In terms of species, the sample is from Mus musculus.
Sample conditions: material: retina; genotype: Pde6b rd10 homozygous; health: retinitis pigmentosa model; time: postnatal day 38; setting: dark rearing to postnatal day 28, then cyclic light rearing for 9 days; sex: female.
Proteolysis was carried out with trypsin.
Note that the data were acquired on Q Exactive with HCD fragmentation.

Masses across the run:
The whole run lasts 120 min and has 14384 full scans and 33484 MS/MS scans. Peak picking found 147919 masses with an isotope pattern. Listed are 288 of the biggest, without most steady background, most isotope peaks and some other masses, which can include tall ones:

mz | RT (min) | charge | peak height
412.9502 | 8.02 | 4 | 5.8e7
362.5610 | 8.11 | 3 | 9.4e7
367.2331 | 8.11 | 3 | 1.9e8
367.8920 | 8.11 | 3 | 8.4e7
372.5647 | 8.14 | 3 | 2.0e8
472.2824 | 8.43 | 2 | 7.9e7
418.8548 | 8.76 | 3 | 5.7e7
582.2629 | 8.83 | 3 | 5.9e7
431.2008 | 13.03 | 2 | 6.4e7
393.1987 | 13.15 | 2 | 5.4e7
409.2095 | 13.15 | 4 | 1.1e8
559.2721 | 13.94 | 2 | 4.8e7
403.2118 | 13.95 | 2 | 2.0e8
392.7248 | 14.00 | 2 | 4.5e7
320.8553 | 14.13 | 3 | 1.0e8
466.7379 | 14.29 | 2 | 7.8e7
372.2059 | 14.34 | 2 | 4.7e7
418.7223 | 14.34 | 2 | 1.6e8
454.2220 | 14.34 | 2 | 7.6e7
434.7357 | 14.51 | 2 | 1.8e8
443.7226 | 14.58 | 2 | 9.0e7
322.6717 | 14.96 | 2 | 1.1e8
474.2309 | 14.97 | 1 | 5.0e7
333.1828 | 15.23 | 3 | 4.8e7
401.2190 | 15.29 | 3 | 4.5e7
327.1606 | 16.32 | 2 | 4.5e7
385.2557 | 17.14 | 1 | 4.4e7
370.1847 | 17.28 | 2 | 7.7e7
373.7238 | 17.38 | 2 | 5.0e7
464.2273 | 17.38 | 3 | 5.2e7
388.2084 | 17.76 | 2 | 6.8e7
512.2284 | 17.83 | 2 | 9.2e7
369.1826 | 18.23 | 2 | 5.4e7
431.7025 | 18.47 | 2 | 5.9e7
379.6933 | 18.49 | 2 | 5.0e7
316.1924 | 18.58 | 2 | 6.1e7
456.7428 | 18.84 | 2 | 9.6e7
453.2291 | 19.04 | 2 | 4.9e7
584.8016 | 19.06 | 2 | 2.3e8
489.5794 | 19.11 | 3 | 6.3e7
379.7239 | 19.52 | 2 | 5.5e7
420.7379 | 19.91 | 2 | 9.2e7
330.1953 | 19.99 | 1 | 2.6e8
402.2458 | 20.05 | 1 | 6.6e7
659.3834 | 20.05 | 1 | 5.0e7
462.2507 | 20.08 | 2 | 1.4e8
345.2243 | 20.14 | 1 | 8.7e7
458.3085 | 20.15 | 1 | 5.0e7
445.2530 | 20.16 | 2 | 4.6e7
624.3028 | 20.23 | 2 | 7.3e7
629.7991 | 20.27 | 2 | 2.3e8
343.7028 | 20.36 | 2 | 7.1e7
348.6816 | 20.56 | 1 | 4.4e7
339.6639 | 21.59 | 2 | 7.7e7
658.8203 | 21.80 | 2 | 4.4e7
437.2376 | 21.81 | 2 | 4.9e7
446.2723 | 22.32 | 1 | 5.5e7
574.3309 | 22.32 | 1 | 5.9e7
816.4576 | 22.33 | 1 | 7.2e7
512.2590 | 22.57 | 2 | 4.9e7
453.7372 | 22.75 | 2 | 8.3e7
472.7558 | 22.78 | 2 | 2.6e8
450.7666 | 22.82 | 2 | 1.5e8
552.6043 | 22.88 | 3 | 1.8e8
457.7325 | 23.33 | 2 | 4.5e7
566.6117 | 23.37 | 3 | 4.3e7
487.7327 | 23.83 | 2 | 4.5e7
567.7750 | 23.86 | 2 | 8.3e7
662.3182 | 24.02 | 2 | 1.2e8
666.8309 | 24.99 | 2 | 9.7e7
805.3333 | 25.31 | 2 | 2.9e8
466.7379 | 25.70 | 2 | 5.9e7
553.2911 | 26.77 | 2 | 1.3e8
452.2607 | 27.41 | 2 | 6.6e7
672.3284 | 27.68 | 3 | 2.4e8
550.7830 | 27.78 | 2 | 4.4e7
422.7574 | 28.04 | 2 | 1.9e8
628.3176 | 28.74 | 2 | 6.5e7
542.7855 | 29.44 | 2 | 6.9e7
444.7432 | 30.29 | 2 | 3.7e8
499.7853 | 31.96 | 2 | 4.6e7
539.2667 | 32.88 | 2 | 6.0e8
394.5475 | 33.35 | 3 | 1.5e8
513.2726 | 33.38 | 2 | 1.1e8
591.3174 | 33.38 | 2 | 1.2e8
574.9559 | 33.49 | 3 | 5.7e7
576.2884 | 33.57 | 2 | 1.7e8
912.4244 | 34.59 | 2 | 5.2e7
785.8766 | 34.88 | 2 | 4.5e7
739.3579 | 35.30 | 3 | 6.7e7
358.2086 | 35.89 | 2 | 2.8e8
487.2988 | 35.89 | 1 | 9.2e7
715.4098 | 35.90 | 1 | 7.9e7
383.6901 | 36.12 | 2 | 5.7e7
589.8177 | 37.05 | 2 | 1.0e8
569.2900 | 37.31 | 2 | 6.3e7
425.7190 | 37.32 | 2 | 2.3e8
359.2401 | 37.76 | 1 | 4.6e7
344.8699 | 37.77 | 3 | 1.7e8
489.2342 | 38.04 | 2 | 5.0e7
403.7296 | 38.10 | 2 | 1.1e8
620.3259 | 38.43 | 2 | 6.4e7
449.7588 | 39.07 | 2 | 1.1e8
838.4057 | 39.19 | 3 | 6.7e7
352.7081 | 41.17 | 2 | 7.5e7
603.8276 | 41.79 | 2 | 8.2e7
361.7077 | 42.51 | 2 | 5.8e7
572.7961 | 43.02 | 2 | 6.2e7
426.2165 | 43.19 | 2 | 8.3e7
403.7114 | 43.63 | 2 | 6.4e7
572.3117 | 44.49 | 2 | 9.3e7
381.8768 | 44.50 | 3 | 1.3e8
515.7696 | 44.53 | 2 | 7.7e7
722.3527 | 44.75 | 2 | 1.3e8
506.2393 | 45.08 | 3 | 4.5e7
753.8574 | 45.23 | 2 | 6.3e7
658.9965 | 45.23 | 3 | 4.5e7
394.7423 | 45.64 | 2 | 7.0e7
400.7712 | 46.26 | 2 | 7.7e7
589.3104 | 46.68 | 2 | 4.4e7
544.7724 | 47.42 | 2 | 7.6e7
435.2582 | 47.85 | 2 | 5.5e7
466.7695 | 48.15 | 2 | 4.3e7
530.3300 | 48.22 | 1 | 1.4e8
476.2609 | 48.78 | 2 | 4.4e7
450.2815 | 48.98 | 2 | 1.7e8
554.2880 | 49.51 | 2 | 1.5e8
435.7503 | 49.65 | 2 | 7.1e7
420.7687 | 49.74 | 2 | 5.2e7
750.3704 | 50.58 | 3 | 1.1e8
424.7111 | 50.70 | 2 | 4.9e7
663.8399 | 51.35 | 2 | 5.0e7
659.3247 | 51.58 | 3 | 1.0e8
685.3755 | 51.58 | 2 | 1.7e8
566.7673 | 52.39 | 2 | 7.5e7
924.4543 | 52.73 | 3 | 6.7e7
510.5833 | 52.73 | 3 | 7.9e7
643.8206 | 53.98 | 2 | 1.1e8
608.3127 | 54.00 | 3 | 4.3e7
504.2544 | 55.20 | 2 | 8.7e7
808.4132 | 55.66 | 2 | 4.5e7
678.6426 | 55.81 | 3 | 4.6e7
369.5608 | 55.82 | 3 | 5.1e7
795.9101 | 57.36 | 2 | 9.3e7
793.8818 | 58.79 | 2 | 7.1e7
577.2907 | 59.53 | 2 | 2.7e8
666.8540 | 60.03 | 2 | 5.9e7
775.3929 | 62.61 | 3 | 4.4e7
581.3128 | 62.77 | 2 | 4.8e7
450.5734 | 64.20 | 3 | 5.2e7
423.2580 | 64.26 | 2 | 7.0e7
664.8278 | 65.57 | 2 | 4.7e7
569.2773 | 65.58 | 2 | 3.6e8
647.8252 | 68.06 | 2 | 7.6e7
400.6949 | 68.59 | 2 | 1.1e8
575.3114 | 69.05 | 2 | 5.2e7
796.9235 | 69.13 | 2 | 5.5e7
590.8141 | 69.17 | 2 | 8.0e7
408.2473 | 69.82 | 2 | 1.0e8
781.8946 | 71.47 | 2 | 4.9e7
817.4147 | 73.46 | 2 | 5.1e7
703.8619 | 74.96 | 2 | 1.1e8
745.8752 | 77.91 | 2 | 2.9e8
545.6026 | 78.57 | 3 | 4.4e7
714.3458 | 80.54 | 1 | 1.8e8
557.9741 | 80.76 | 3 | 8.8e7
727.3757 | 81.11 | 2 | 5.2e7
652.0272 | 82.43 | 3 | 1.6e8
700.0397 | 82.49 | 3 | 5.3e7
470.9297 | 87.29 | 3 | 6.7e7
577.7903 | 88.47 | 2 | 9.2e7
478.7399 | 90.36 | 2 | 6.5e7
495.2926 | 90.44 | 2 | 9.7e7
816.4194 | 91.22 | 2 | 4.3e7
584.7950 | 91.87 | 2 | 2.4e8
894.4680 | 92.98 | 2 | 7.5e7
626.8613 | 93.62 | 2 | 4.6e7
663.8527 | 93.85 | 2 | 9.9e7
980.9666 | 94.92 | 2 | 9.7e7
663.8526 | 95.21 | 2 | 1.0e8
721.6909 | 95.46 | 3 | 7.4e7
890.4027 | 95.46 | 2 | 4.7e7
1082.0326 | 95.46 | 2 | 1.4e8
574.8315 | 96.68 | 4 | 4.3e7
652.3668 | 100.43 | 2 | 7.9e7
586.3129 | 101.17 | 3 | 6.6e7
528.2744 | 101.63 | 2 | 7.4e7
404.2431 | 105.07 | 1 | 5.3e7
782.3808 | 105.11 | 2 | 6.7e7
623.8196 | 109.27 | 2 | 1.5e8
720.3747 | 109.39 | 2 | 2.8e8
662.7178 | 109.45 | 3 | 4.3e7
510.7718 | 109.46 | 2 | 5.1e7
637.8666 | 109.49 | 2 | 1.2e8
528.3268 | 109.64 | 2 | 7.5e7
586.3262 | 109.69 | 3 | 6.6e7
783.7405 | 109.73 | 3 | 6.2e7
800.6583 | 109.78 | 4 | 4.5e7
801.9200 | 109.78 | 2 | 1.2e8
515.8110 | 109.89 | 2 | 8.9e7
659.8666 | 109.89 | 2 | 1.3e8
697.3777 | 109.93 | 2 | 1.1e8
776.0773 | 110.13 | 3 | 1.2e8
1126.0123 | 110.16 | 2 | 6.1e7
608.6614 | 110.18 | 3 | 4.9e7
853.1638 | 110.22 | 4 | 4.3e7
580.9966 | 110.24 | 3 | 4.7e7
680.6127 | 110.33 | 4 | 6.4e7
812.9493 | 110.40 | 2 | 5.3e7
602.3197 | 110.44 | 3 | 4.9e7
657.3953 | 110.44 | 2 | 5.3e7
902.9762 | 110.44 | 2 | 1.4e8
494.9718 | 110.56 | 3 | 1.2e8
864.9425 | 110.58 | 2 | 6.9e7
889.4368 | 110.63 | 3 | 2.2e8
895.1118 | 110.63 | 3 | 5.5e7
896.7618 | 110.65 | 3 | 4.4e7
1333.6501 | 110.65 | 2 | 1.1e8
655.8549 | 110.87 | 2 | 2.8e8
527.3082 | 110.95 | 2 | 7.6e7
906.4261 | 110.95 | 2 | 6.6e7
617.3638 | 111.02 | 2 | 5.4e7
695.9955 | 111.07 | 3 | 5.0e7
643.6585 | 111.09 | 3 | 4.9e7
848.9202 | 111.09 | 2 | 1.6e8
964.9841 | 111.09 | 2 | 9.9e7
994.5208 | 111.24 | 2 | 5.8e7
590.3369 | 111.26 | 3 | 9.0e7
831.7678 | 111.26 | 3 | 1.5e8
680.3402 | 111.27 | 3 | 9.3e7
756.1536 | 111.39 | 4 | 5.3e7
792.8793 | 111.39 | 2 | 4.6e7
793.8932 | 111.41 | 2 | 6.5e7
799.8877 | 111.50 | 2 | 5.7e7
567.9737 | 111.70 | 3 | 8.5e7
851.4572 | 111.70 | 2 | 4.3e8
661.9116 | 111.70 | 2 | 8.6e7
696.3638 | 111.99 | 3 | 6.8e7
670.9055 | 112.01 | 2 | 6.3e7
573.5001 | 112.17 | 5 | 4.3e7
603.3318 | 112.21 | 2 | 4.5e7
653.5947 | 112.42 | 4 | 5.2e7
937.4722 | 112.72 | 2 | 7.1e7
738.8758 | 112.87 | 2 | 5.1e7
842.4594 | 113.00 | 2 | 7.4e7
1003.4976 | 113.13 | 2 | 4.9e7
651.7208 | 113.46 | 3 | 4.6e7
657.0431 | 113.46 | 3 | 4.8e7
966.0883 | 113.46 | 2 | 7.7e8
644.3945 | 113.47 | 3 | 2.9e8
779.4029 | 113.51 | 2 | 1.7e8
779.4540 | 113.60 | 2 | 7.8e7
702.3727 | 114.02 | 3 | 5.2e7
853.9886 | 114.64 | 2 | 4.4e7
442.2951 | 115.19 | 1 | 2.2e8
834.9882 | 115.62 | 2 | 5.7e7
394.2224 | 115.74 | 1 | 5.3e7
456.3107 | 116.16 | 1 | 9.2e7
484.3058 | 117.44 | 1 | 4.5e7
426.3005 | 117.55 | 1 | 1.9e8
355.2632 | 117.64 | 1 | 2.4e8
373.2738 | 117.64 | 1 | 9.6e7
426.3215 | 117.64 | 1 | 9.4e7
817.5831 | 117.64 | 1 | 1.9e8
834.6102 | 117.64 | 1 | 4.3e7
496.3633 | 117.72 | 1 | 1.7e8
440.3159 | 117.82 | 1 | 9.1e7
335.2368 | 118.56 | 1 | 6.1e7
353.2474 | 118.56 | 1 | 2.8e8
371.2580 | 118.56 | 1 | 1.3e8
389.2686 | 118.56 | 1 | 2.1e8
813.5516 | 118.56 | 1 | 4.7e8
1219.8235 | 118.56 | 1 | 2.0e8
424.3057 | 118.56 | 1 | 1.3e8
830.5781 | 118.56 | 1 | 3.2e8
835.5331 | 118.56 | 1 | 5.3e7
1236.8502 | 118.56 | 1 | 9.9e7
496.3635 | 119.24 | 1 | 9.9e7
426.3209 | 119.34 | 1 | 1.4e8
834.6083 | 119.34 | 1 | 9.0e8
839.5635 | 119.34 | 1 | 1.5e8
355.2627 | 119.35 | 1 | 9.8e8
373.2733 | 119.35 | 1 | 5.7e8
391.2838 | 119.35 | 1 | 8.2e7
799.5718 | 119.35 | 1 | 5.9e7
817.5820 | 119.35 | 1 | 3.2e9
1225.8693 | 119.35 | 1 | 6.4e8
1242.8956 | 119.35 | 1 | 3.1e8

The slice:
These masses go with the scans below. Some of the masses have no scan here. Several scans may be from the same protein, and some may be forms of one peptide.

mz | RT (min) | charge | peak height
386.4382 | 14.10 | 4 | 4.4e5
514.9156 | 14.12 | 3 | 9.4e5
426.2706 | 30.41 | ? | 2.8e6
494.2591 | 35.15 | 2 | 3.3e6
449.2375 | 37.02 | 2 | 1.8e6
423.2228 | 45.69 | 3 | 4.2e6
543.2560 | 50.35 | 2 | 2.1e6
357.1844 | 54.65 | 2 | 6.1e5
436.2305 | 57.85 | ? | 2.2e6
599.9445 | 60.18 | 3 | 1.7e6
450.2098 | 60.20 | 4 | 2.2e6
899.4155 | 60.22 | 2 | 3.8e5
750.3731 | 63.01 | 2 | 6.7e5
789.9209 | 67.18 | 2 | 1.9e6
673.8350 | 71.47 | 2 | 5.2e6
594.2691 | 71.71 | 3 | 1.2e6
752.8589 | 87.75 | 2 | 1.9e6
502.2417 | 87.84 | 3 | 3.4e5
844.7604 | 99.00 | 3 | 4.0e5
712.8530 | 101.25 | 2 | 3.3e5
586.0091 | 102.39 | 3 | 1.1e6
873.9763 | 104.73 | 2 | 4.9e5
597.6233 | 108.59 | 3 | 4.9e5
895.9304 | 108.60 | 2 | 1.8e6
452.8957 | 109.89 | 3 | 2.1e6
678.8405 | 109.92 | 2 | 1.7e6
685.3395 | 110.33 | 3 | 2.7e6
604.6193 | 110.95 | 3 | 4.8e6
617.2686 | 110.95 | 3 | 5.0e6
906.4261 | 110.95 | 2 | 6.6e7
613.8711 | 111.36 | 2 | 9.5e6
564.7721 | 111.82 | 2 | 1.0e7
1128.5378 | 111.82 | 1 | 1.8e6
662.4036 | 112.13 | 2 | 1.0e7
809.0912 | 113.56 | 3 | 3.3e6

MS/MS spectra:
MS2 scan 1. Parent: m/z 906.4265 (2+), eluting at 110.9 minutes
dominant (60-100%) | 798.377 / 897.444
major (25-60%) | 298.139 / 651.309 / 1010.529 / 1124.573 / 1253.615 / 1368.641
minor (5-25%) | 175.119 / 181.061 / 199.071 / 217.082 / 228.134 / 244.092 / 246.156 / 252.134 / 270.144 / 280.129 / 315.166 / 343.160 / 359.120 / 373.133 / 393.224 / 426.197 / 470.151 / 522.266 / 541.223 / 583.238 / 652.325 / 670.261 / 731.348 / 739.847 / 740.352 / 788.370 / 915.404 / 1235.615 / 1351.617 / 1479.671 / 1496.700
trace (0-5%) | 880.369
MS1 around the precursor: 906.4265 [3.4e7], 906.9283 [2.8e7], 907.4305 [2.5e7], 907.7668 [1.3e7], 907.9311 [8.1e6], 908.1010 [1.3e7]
Candidate sequences:
  ESVQDENLVFEEFAR: very high, 99%
Source protein: S-arrestin (Sag, P20443)
Matched peaks:
y6	798.377
y7	897.444
y11	1368.641
y9	1124.573
y5	651.309
y10	1253.615
b3-H2O	298.139
y8	1010.529
y4	522.266
y3	393.224
b2-H2O	199.071
y12	1496.700
QD internal	244.092
y12-NH3	1479.671
y1	175.119
b5-H2O	541.223
VQ internal	228.134
y12-H2O++ isotope	740.352
b2	217.082
b4-H2O	426.197
y12-H2O++	739.847
y2	246.156
SVQ internal	315.166
VQD internal	343.160
b6-H2O	670.261
y11-NH3	1351.617
b8	915.404
QDE internal	373.133
DEN internal	359.120

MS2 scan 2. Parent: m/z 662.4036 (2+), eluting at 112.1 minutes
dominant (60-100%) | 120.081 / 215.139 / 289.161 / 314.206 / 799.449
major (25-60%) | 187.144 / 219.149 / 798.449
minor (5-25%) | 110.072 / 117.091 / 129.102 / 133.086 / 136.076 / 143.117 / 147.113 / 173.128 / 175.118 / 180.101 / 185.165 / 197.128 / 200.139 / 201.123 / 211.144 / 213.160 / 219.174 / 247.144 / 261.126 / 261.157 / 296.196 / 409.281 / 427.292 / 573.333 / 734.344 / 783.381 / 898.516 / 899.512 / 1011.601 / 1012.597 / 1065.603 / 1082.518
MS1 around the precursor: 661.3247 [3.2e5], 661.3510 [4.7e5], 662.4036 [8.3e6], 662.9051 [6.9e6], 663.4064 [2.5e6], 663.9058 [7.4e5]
Candidate sequences:
  TLVLVPLLAN[Deamidated]NR: high, 95%
Source protein: S-arrestin (Sag, P20443)
Matched peaks:
y2	289.161
b3	314.206
b2	215.139
a2	187.144
y7	798.449
b4	427.292
y1	175.118
b3-H2O	296.196
b2-H2O	197.128
b4-H2O	409.281

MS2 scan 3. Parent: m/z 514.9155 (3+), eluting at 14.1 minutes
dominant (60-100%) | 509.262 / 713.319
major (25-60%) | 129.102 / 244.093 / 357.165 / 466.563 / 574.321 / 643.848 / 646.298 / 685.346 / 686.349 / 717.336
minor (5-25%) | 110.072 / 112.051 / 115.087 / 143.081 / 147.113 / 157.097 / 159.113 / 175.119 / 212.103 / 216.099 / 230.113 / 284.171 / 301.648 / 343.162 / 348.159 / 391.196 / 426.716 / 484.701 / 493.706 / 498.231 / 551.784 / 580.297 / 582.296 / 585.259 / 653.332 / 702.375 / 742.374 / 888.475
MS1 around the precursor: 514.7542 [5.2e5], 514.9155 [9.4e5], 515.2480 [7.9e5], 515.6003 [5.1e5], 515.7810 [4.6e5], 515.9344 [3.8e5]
Candidate sequences:
  PREDSQLASM[Oxidation]QHK: very high, 99%
Source protein: Microtubule-associated protein 4 (Map4, P27546)
Matched peaks:
b6	713.319
y1-H2O	129.102
y5	646.298
y6	717.336
b6++	357.165
y1	147.113
y6-CH4SO	653.332
y5-CH4SO	582.296
b5	585.259
b4	498.231
immonium H	110.072
b6-H2O++	348.159
y2	284.171

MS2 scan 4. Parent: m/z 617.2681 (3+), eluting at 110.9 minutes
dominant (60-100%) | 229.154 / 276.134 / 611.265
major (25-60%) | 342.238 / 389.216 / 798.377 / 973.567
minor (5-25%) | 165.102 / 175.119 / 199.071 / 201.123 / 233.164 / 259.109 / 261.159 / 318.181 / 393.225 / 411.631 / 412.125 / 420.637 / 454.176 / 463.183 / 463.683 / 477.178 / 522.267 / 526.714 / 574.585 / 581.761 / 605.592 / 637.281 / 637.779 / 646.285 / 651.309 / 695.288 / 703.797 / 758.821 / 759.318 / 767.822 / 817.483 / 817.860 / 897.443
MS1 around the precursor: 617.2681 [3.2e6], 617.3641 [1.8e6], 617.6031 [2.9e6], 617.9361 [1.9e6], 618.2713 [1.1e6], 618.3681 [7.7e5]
Candidate sequences: no confident match

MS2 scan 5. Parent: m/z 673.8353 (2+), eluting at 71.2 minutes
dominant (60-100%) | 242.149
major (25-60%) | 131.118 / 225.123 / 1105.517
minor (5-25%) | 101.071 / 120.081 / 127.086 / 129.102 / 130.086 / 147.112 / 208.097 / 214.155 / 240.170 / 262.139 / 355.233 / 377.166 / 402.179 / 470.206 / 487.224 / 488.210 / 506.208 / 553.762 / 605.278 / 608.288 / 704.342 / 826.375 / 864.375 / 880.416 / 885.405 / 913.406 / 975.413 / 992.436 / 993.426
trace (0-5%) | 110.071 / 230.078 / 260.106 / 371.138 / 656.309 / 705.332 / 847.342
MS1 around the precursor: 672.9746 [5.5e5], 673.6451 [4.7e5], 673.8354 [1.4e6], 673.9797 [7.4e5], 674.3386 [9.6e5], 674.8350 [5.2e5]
Candidate sequences:
  LQIQC[Carbamidomethyl]VVEDDK: very high, 99%
Source protein: Elongation factor 1-delta (Eef1d, P57776) (or a close relative)
Matched peaks:
b2	242.149
y9	1105.517
b2-NH3	225.123
y7	864.375
y2	262.139
y5	605.278
y1	147.112
y8-NH3	975.413
y8	992.436
y4	506.208
y10-H2O++	608.288
y1-NH3	130.086
y1-H2O	129.102
b3	355.233
y3	377.166
a2	214.155
y6	704.342
y8-NH3++	488.210
immonium Q	101.071
IQC[Carbamidomethyl] internal	402.179
y7-NH3	847.342
C[Carbamidomethyl]V internal	260.106

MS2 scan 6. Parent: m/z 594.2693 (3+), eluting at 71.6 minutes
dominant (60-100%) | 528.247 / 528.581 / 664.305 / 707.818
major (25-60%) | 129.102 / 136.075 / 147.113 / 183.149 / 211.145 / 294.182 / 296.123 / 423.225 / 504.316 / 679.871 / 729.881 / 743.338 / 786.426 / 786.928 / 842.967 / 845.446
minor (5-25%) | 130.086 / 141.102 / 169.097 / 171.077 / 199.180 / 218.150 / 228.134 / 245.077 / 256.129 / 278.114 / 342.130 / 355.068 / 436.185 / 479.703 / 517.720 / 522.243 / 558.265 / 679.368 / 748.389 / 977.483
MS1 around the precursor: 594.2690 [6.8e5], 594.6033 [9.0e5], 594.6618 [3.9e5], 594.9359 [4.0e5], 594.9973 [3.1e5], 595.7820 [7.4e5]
Candidate sequences:
  [Gln->pyro-Glu]-QSPASPDRDYSHYFK: high, 90%
Source protein: Keratin, type I cytoskeletal 15 (Krt15, Q61414) (or a close relative), a common contaminant
Matched peaks:
y10++	664.305
y13+++ isotope	528.581
y13+++	528.247
y11++	707.818
y12++	743.338
y1	147.113
y1-H2O	129.102
y2	294.182
b3	296.123
immonium Y	136.075
y1-NH3	130.086
b3-H2O	278.114
y8++	558.265
a2	171.077
SPA internal	256.129
b5-H2O	436.185

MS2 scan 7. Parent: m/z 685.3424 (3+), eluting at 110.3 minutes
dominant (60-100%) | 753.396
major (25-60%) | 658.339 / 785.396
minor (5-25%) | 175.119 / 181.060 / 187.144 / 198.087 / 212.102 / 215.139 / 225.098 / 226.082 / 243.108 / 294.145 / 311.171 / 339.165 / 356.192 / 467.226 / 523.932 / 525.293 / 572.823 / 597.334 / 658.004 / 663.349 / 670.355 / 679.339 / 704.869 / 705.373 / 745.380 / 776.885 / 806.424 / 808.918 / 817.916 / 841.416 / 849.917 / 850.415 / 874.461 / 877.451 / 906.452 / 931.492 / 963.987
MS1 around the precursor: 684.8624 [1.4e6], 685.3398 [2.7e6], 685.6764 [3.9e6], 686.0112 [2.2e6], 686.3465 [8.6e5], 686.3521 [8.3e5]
Candidate sequences:
  QNLEPM[Oxidation]FEQYISNLRR: high, 90%
Source protein: Keratin, type II cytoskeletal 6A (Krt6a, P50446) (or a close relative), a common contaminant
Matched peaks:
y12-CH4SO++	753.396
y12++	785.396
prec-H2O+++	679.339
b3-NH3	339.165
b2-H2O	225.098
y13-CH4SO++	817.916
y14-CH4SO++	874.461
b2	243.108
y13++ isotope	850.415
b2-NH3	226.082
y10++	663.349
b4-H2O	467.226
y14++	906.452
y1	175.119
y13++	849.917
y12-NH3++	776.885
y8++	525.293
b3	356.192

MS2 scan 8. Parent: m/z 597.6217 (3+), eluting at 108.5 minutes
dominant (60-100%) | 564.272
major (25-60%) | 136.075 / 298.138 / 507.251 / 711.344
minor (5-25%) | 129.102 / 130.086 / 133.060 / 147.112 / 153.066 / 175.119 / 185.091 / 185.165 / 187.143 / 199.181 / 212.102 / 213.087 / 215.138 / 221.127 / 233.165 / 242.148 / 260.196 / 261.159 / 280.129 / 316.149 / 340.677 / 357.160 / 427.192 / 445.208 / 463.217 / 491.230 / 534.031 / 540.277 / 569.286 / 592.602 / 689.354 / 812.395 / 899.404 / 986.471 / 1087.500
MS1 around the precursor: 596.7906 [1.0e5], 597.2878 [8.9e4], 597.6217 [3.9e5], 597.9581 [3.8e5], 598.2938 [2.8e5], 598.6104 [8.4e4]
Candidate sequences:
  [Acetyl]-ATTFLQTSSTFGGSSTR: very high, 99%
Source protein: Keratin, type I cytoskeletal 15 (Krt15, Q61414) (or a close relative), a common contaminant
Matched peaks:
y6	564.272
y7	711.344
b3-H2O	298.138
y5	507.251
y11	1087.500
b4-H2O	445.208
y8	812.395
FL-CO internal	233.165
y1	175.119
LQ internal	242.148
b4	463.217
b3	316.149
y9	899.404
FL internal	261.159

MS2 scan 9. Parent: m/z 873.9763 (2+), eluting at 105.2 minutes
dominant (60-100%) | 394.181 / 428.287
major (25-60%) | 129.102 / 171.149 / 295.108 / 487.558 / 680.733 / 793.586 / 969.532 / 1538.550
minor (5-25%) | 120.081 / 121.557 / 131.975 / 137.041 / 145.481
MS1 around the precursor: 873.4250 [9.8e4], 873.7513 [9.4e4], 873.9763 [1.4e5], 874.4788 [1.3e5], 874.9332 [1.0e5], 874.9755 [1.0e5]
Candidate sequences:
  M[Oxidation]FVLTVAAENQVPLAK: high, 90%
Source protein: Cadherin-2 (Cdh2, P15116)
Matched peaks:
y4	428.287
b3	394.181
y9	969.532
y1-H2O	129.102
b2	295.108
immonium F	120.081

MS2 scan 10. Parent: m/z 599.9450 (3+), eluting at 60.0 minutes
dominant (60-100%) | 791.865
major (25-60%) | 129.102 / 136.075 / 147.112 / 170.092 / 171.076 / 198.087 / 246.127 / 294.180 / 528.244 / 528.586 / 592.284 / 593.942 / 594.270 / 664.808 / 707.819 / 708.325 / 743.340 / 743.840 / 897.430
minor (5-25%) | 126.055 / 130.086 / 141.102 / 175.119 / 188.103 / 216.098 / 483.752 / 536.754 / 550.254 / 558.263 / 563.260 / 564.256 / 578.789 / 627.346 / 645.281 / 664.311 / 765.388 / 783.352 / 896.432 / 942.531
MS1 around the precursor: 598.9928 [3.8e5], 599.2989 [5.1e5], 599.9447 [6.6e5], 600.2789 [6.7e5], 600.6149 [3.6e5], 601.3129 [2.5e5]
Against scan 6, the neutral mass is about 17.03 Da heavier. The peaks in common include that scan's y1, y2, y8++, y10++, y11++, y12++ and y13+++.
Candidate sequences:
  QSPASPDRDYSHYFK: very high, 99%
Source protein: Keratin, type I cytoskeletal 15 (Krt15, Q61414) (or a close relative), a common contaminant
Matched peaks:
y13++	791.865
prec-NH3+++	594.270
y1-H2O	129.102
y13+++	528.244
y11++ isotope	708.325
y2	294.180
prec-H2O+++	593.942
y11++	707.819
y1	147.112
b2-H2O	198.087
y12++ isotope	743.840
y12++	743.340
immonium Y	136.075
y8++	558.263
b2	216.098
a2	188.103
y1-NH3	130.086
y10++	664.311
b6-H2O	550.254
y13-NH3++	783.352

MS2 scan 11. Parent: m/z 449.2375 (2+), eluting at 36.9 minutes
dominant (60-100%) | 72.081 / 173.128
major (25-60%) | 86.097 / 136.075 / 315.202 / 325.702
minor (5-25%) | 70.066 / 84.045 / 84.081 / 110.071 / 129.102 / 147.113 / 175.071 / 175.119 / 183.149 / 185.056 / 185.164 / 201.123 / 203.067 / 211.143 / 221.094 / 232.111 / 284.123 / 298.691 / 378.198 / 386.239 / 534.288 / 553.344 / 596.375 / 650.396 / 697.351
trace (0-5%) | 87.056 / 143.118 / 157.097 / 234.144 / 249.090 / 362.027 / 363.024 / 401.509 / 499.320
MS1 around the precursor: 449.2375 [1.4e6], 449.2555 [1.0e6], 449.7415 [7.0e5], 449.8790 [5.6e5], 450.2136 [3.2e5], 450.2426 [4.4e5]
Candidate sequences:
  SLYGVGSSK: very high, 99%
Source protein: Keratin, type II cytoskeletal 6A (Krt6a, P50446) (or a close relative), a common contaminant
Matched peaks:
a2	173.128
immonium V	72.081
immonium Y	136.075
immonium L/I	86.097
y7	697.351
b2	201.123
y6	534.288
y1-H2O	129.102
y1	147.113
YG internal	221.094
y4	378.198
immonium K-NH3	84.081
SS internal	175.071
GV internal	157.097
y2	234.144
Probably mixed in: DSVPLAPAK [z=2] - b2 203.067, y3 315.202, y4 386.239, y5 499.320, y6 596.375

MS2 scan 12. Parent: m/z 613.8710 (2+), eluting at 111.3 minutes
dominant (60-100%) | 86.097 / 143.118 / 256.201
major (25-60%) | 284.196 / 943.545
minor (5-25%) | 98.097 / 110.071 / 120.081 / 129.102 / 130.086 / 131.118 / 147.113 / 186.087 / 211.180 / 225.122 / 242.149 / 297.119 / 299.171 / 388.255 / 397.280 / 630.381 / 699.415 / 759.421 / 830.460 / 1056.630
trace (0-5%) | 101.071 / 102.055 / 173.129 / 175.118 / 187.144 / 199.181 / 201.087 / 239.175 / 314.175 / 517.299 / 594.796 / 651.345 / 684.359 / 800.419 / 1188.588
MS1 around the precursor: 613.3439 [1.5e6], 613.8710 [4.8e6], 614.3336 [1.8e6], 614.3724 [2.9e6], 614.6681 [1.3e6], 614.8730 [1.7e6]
Candidate sequences:
  LGLLMPEKVAR: high, 95%
Source protein: Xylosyltransferase 1 (Xylt1, Q811B1)
Matched peaks:
a2	143.118
a3	256.201
immonium L/I	86.097
y8	943.545
b3	284.196
y7	830.460
y6	699.415
y9	1056.630
b4	397.280
immonium E	102.055
y1	175.118

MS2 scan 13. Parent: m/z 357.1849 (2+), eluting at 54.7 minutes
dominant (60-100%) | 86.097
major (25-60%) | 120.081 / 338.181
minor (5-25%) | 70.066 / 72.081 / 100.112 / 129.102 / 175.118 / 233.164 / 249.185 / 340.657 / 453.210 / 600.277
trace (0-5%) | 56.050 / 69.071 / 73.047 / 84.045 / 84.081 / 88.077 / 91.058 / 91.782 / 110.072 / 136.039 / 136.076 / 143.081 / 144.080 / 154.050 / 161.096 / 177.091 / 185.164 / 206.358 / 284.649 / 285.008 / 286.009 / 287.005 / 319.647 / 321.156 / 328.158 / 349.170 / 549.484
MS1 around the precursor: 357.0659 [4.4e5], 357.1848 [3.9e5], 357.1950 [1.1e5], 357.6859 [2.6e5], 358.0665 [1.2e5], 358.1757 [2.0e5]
Candidate sequences: not identified

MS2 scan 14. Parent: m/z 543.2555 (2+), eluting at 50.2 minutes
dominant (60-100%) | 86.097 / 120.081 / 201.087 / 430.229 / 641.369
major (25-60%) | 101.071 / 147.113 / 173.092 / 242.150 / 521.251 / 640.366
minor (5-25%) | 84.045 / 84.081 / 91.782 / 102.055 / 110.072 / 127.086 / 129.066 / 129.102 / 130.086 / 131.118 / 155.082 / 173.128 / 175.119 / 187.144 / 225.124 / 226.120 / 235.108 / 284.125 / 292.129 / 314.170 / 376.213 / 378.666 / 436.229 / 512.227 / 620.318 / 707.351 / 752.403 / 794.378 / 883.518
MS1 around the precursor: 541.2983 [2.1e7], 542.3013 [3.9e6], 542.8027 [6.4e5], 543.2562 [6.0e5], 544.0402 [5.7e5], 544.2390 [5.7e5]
Candidate sequences:
  SGFSSVSVC[Carbamidomethyl]R: very high, 99%
Source protein: Keratin, type II cytoskeletal 6A (Krt6a, P50446) (or a close relative), a common contaminant
Matched peaks:
immonium F	120.081
y4	521.251
y7	794.378
y6	707.351
y5	620.318
b3	292.129
y1	175.119

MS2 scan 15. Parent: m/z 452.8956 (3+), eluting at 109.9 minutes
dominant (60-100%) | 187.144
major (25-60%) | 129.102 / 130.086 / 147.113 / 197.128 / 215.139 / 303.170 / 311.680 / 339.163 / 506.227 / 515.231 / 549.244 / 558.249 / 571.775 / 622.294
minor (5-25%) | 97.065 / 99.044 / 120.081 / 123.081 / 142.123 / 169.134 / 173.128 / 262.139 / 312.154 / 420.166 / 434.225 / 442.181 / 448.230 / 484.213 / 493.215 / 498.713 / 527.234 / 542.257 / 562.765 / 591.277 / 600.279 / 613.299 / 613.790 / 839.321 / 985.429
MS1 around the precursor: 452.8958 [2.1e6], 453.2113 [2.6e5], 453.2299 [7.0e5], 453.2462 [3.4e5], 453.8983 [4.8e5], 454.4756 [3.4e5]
Candidate sequences:
  ITLPVDFVTADK with a calcium ion in place of two protons (+37.947 Da) (unlocalised): high, 90%
Source protein: Phosphoglycerate kinase 1 (Pgk1, P09411)
Matched peaks:
a2	187.144
y9++	515.231
y11++	622.294
y9-H2O++	506.227
y1-H2O	129.102
b2	215.139
y10++	571.775
y1	147.113
y1-NH3	130.086
b2-H2O	197.128
y4	434.225
y11-NH3++	613.790
y10-H2O++	562.765
immonium F	120.081
y2	262.139

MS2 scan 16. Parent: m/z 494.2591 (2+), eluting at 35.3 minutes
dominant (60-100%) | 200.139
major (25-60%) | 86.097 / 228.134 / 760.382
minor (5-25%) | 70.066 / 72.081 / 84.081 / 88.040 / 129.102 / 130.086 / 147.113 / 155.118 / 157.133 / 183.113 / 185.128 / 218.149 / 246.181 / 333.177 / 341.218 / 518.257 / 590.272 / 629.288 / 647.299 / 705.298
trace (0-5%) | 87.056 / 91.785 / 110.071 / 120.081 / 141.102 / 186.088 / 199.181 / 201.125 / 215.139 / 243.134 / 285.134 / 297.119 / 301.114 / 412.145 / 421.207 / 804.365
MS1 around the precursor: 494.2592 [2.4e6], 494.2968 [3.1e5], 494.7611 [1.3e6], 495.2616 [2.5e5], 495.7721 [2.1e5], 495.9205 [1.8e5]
Candidate sequences:
  NLLEGQDAK: very high, 99%
Source protein: Keratin, type I cytoskeletal 15 (Krt15, Q61414) (or a close relative), a common contaminant
Matched peaks:
a2	200.139
immonium L/I	86.097
y7	760.382
b2	228.134
y5	518.257
y6	647.299
immonium D	88.040
y1	147.113
y1-H2O	129.102
y2	218.149
immonium K-NH3	84.081
b3	341.218
y6-H2O	629.288
y1-NH3	130.086
y3	333.177
GQ internal	186.088
LE internal	243.134
a1	87.056
GQD internal	301.114
LE-CO internal	215.139
y2-NH3	201.125

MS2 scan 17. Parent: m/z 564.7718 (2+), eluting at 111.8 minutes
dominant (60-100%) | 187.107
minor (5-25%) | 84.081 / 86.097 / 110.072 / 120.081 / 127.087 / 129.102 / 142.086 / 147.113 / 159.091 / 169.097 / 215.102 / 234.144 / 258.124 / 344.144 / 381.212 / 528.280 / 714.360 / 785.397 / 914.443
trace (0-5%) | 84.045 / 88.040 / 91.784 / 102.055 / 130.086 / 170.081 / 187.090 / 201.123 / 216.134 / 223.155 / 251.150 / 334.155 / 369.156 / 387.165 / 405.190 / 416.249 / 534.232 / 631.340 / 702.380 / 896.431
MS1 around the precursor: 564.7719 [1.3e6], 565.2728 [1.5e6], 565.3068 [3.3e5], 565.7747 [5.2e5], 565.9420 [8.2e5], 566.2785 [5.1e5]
Candidate sequences:
  DVEAWFFSK: very high, 99%
Source protein: Keratin, type I cytoskeletal 15 (Krt15, Q61414) (or a close relative), a common contaminant
Matched peaks:
a2	187.107
b2	215.102
y3	381.212
immonium W	159.091
y2	234.144
y7	914.443
y4	528.280
immonium F	120.081
y6	785.397
y5	714.360
y1-H2O	129.102
y1	147.113
immonium K-NH3	84.081
b3	344.144
AW internal	258.124
EAW internal	387.165
immonium E	102.055
y1-NH3	130.086
immonium E-H2O	84.045
EAW-H2O internal	369.156
y7-H2O	896.431
a1	88.040
AWF internal	405.190
WF internal	334.155
y2-H2O	216.134
EAWF internal	534.232

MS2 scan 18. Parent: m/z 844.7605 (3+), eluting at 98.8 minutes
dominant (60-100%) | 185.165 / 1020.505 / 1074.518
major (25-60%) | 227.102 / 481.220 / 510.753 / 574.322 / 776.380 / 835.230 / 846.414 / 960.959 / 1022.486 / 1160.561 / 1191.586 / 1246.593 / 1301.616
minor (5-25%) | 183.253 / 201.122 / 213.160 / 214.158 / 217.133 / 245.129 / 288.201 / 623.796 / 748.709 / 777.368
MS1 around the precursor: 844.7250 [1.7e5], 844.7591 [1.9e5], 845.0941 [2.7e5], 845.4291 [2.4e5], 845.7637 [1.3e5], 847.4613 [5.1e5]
Candidate sequences:
  VIPSQEHLDGPLPEPFSN[Deamidated]GEIQK: low, 60%
Source protein: Na(+)/H(+) exchange regulatory cofactor NHE-RF1 (Nherf1, P70441), if the peptide is right
Matched peaks:
y9	1020.505
a2	185.165
PE internal	227.102
y9++	510.753
y5	574.322
y21++	1160.561
y11	1246.593
y7	776.380
PF internal	245.129
b2	213.160
y11++	623.796
PF-CO internal	217.133

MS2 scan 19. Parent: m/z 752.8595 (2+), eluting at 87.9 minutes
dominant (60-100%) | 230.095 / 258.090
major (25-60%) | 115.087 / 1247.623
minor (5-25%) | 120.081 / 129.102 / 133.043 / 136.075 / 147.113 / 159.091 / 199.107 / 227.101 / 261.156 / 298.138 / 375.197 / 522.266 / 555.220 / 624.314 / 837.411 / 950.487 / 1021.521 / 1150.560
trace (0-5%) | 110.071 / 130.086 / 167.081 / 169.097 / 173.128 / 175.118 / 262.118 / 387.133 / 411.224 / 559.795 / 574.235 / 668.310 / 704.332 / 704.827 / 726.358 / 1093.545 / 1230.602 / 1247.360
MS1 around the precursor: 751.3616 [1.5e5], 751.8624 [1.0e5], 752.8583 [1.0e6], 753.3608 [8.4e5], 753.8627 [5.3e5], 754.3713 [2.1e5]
Candidate sequences:
  PC[Carbamidomethyl]PEAISEVFNNK: very high, 99%
Source protein: CD9 antigen (Cd9, P40240)
Matched peaks:
b2	258.090
a2	230.095
y11	1247.623
y7	837.411
PEA internal	298.138
y4	522.266
PE internal	227.101
y11++	624.314
y9	1021.521
y1-H2O	129.102
immonium F	120.081
y3	375.197
y8	950.487
y1	147.113
b5	555.220
y10	1150.560
y2	261.156
PE-CO internal	199.107
immonium C(cam)	133.043
C[Carbamidomethyl]PE internal	387.133
PEAI internal	411.224
y1-NH3	130.086
b6	668.310
y11-NH3	1230.602
FN internal	262.118
y12++	704.332

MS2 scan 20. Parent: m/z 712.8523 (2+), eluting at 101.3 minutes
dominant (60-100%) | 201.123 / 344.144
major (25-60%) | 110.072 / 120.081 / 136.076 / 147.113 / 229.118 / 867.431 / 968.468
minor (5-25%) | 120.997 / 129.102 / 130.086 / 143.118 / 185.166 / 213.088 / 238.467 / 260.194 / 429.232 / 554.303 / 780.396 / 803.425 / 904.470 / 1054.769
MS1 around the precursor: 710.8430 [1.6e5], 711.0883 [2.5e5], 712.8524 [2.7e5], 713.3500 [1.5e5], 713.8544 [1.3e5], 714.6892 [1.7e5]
Candidate sequences:
  DIDITSPEFM[Oxidation]IK: very high, 99%
Source protein: AHNAK nucleoprotein (Ahnak, E9Q616)
Matched peaks:
a2	201.123
b3	344.144
immonium F	120.081
b2	229.118
y8	968.468
y1	147.113
y7	867.431
y1-H2O	129.102
y6	780.396
y7-CH4SO	803.425
y4	554.303
y1-NH3	130.086
y2	260.194

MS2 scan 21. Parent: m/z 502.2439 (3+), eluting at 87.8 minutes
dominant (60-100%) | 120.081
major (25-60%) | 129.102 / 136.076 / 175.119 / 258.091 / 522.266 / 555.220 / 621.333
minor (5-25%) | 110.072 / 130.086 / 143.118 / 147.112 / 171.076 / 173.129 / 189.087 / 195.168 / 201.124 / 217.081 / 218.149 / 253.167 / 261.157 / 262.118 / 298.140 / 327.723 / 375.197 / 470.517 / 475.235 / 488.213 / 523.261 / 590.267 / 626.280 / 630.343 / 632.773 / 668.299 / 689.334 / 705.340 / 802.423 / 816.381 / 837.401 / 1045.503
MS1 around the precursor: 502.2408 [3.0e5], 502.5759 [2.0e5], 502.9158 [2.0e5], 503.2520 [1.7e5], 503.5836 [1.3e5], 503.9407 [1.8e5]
The same neutral mass as scan 19, in a different charge state and at about the same time. The peaks in common include scan 19's b2, b5, b6, y1, y2, y3, y4 and y7.
Candidate sequences:
  PC[Carbamidomethyl]PEAISEVFNNK: very high, 99%
Source protein: CD9 antigen (Cd9, P40240)
Matched peaks:
immonium F	120.081
b5	555.220
y4	522.266
b2	258.091
y1-H2O	129.102
y5	621.333
y3	375.197
PEA internal	298.140
SE-CO internal	189.087
FN internal	262.118
y1	147.112
IS-CO internal	173.129
SE internal	217.081
b6	668.299
y7	837.401
y1-NH3	130.086
IS internal	201.124
y2	261.157

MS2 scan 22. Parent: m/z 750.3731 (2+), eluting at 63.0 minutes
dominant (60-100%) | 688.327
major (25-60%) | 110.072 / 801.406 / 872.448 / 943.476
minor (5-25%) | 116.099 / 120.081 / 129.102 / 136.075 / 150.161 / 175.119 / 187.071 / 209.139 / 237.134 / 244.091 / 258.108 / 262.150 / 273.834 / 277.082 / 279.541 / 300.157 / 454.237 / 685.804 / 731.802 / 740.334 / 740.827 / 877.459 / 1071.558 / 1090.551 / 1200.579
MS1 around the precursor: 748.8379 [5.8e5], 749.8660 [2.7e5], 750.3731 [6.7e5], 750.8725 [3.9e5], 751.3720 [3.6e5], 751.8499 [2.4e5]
Candidate sequences: no reliable match

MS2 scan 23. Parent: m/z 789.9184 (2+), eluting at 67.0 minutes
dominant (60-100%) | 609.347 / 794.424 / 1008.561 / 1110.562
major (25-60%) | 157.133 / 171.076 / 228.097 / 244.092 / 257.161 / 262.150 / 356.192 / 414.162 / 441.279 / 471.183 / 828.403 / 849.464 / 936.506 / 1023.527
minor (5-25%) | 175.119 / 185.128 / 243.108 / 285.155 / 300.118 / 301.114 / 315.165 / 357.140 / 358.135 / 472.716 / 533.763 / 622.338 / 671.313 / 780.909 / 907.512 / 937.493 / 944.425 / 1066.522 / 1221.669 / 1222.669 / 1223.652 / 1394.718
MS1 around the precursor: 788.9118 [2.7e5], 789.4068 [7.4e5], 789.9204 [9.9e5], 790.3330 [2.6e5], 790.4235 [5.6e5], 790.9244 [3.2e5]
Candidate sequences:
  AIGGGLSSSGGLSSSTIK: high, 90%
Source protein: Keratin, type II cytoskeletal 6A (Krt6a, P50446) (or a close relative), a common contaminant
Matched peaks:
y12	1110.562
y10	936.506
y11	1023.527
b5	356.192
a2	157.133
y9	849.464
b2	185.128
y16	1394.718
GGLS internal	315.165
y6	622.338
y13	1223.652
IGGG internal	285.155
prec-H2O++	780.909

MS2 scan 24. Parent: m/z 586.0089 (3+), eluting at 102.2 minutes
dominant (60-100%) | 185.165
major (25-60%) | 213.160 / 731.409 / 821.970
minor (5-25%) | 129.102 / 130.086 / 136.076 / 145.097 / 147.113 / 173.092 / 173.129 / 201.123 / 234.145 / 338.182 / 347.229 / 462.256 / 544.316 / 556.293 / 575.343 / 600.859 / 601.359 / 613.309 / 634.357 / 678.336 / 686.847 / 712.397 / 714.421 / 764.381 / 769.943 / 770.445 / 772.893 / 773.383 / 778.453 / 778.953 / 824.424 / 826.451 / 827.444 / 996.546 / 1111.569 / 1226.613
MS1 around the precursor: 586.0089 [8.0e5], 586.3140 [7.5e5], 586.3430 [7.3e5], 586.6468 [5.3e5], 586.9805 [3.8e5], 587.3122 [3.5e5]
Candidate sequences:
  LSQNLISRIPPGVFSK: very high, 99%
Source protein: Prolargin (Prelp, Q9JK53)
Matched peaks:
y7	731.409
y15++	821.970
y1	147.113
y1-H2O	129.102
a2	173.129
y14++ isotope	778.953
y6	634.357
y14++	778.453
b2	201.123
y1-NH3	130.086
y13++	714.421
b11-H2O++	601.359
y2	234.145
y14-NH3++ isotope	770.445
y11++	600.859
y14-NH3++	769.943
y10++	544.316
Probably mixed in: VITAFNDGLNHLDSLK [z=3] - b2 213.160, y3 347.229, y4 462.256, y5 575.343, y6 712.397, y9 996.546, y10 1111.569

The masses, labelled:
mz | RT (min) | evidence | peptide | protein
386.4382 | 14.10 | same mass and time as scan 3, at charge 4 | PREDSQLASM[Oxidation]QHK | Map4
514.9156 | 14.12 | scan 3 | PREDSQLASM[Oxidation]QHK | Map4
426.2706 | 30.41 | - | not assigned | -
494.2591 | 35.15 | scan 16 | NLLEGQDAK | Krt15 (or a close relative), a contaminant
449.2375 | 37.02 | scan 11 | SLYGVGSSK | Krt6a (or a close relative), a contaminant
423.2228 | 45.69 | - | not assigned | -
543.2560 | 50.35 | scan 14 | SGFSSVSVC[Carbamidomethyl]R | Krt6a (or a close relative), a contaminant
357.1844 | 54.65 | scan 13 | not assigned | -
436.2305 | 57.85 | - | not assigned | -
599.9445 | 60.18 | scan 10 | QSPASPDRDYSHYFK | Krt15 (or a close relative), a contaminant
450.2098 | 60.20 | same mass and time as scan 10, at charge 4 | QSPASPDRDYSHYFK | Krt15 (or a close relative), a contaminant
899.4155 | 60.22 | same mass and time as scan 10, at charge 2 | QSPASPDRDYSHYFK | Krt15 (or a close relative), a contaminant
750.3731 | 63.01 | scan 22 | not assigned | -
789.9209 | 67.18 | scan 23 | AIGGGLSSSGGLSSSTIK | Krt6a (or a close relative), a contaminant
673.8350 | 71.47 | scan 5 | LQIQC[Carbamidomethyl]VVEDDK | Eef1d (or a close relative)
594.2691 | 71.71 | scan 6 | [Gln->pyro-Glu]-QSPASPDRDYSHYFK | Krt15 (or a close relative), a contaminant
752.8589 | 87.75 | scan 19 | PC[Carbamidomethyl]PEAISEVFNNK | Cd9
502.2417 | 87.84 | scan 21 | PC[Carbamidomethyl]PEAISEVFNNK | Cd9
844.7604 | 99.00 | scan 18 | VIPSQEHLDGPLPEPFSN[Deamidated]GEIQK (uncertain) | Nherf1, if the peptide is right
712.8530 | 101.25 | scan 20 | DIDITSPEFM[Oxidation]IK | Ahnak
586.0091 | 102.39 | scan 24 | LSQNLISRIPPGVFSK | Prelp
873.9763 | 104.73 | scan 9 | M[Oxidation]FVLTVAAENQVPLAK | Cdh2
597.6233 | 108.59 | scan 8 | [Acetyl]-ATTFLQTSSTFGGSSTR | Krt15 (or a close relative), a contaminant
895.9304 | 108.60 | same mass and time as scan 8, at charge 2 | [Acetyl]-ATTFLQTSSTFGGSSTR | Krt15 (or a close relative), a contaminant
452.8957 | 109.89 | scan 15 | ITLPVDFVTADK plus a calcium ion in place of two protons (+37.947 Da), site not determined | Pgk1
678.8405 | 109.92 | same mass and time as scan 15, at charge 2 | ITLPVDFVTADK, carrying a calcium ion in place of two protons (+37.947 Da) at an undetermined site | Pgk1
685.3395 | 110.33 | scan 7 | QNLEPM[Oxidation]FEQYISNLRR | Krt6a (or a close relative), a contaminant
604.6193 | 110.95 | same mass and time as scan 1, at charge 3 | ESVQDENLVFEEFAR | Sag
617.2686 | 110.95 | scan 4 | not assigned | -
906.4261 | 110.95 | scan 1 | ESVQDENLVFEEFAR | Sag
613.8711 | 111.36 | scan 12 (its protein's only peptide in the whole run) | LGLLMPEKVAR | Xylt1 (rests on one peptide)
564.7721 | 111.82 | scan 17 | DVEAWFFSK | Krt15 (or a close relative), a contaminant
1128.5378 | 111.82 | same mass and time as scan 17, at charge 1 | DVEAWFFSK | Krt15 (or a close relative), a contaminant
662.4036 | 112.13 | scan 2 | TLVLVPLLAN[Deamidated]NR | Sag
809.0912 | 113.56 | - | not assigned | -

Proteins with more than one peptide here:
- Scans 1 and 2: 2 peptides of S-arrestin (Sag, P20443). These scans cover residues 278-289 and 367-381 of its 403 residues.
- Scans 6, 8, 10, 16 and 17: 4 peptides of Keratin, type I cytoskeletal 15 (Krt15, Q61414), a common contaminant. These scans cover residues 2-18, 137-151, 285-293 and 401-409 of its 452 residues.
- Scans 7, 11, 14 and 23: 4 peptides of Keratin, type II cytoskeletal 6A (Krt6a, P50446), a common contaminant. These scans cover residues 29-38, 58-66, 197-212 and 523-540 of its 553 residues. Each could also come from a close relative.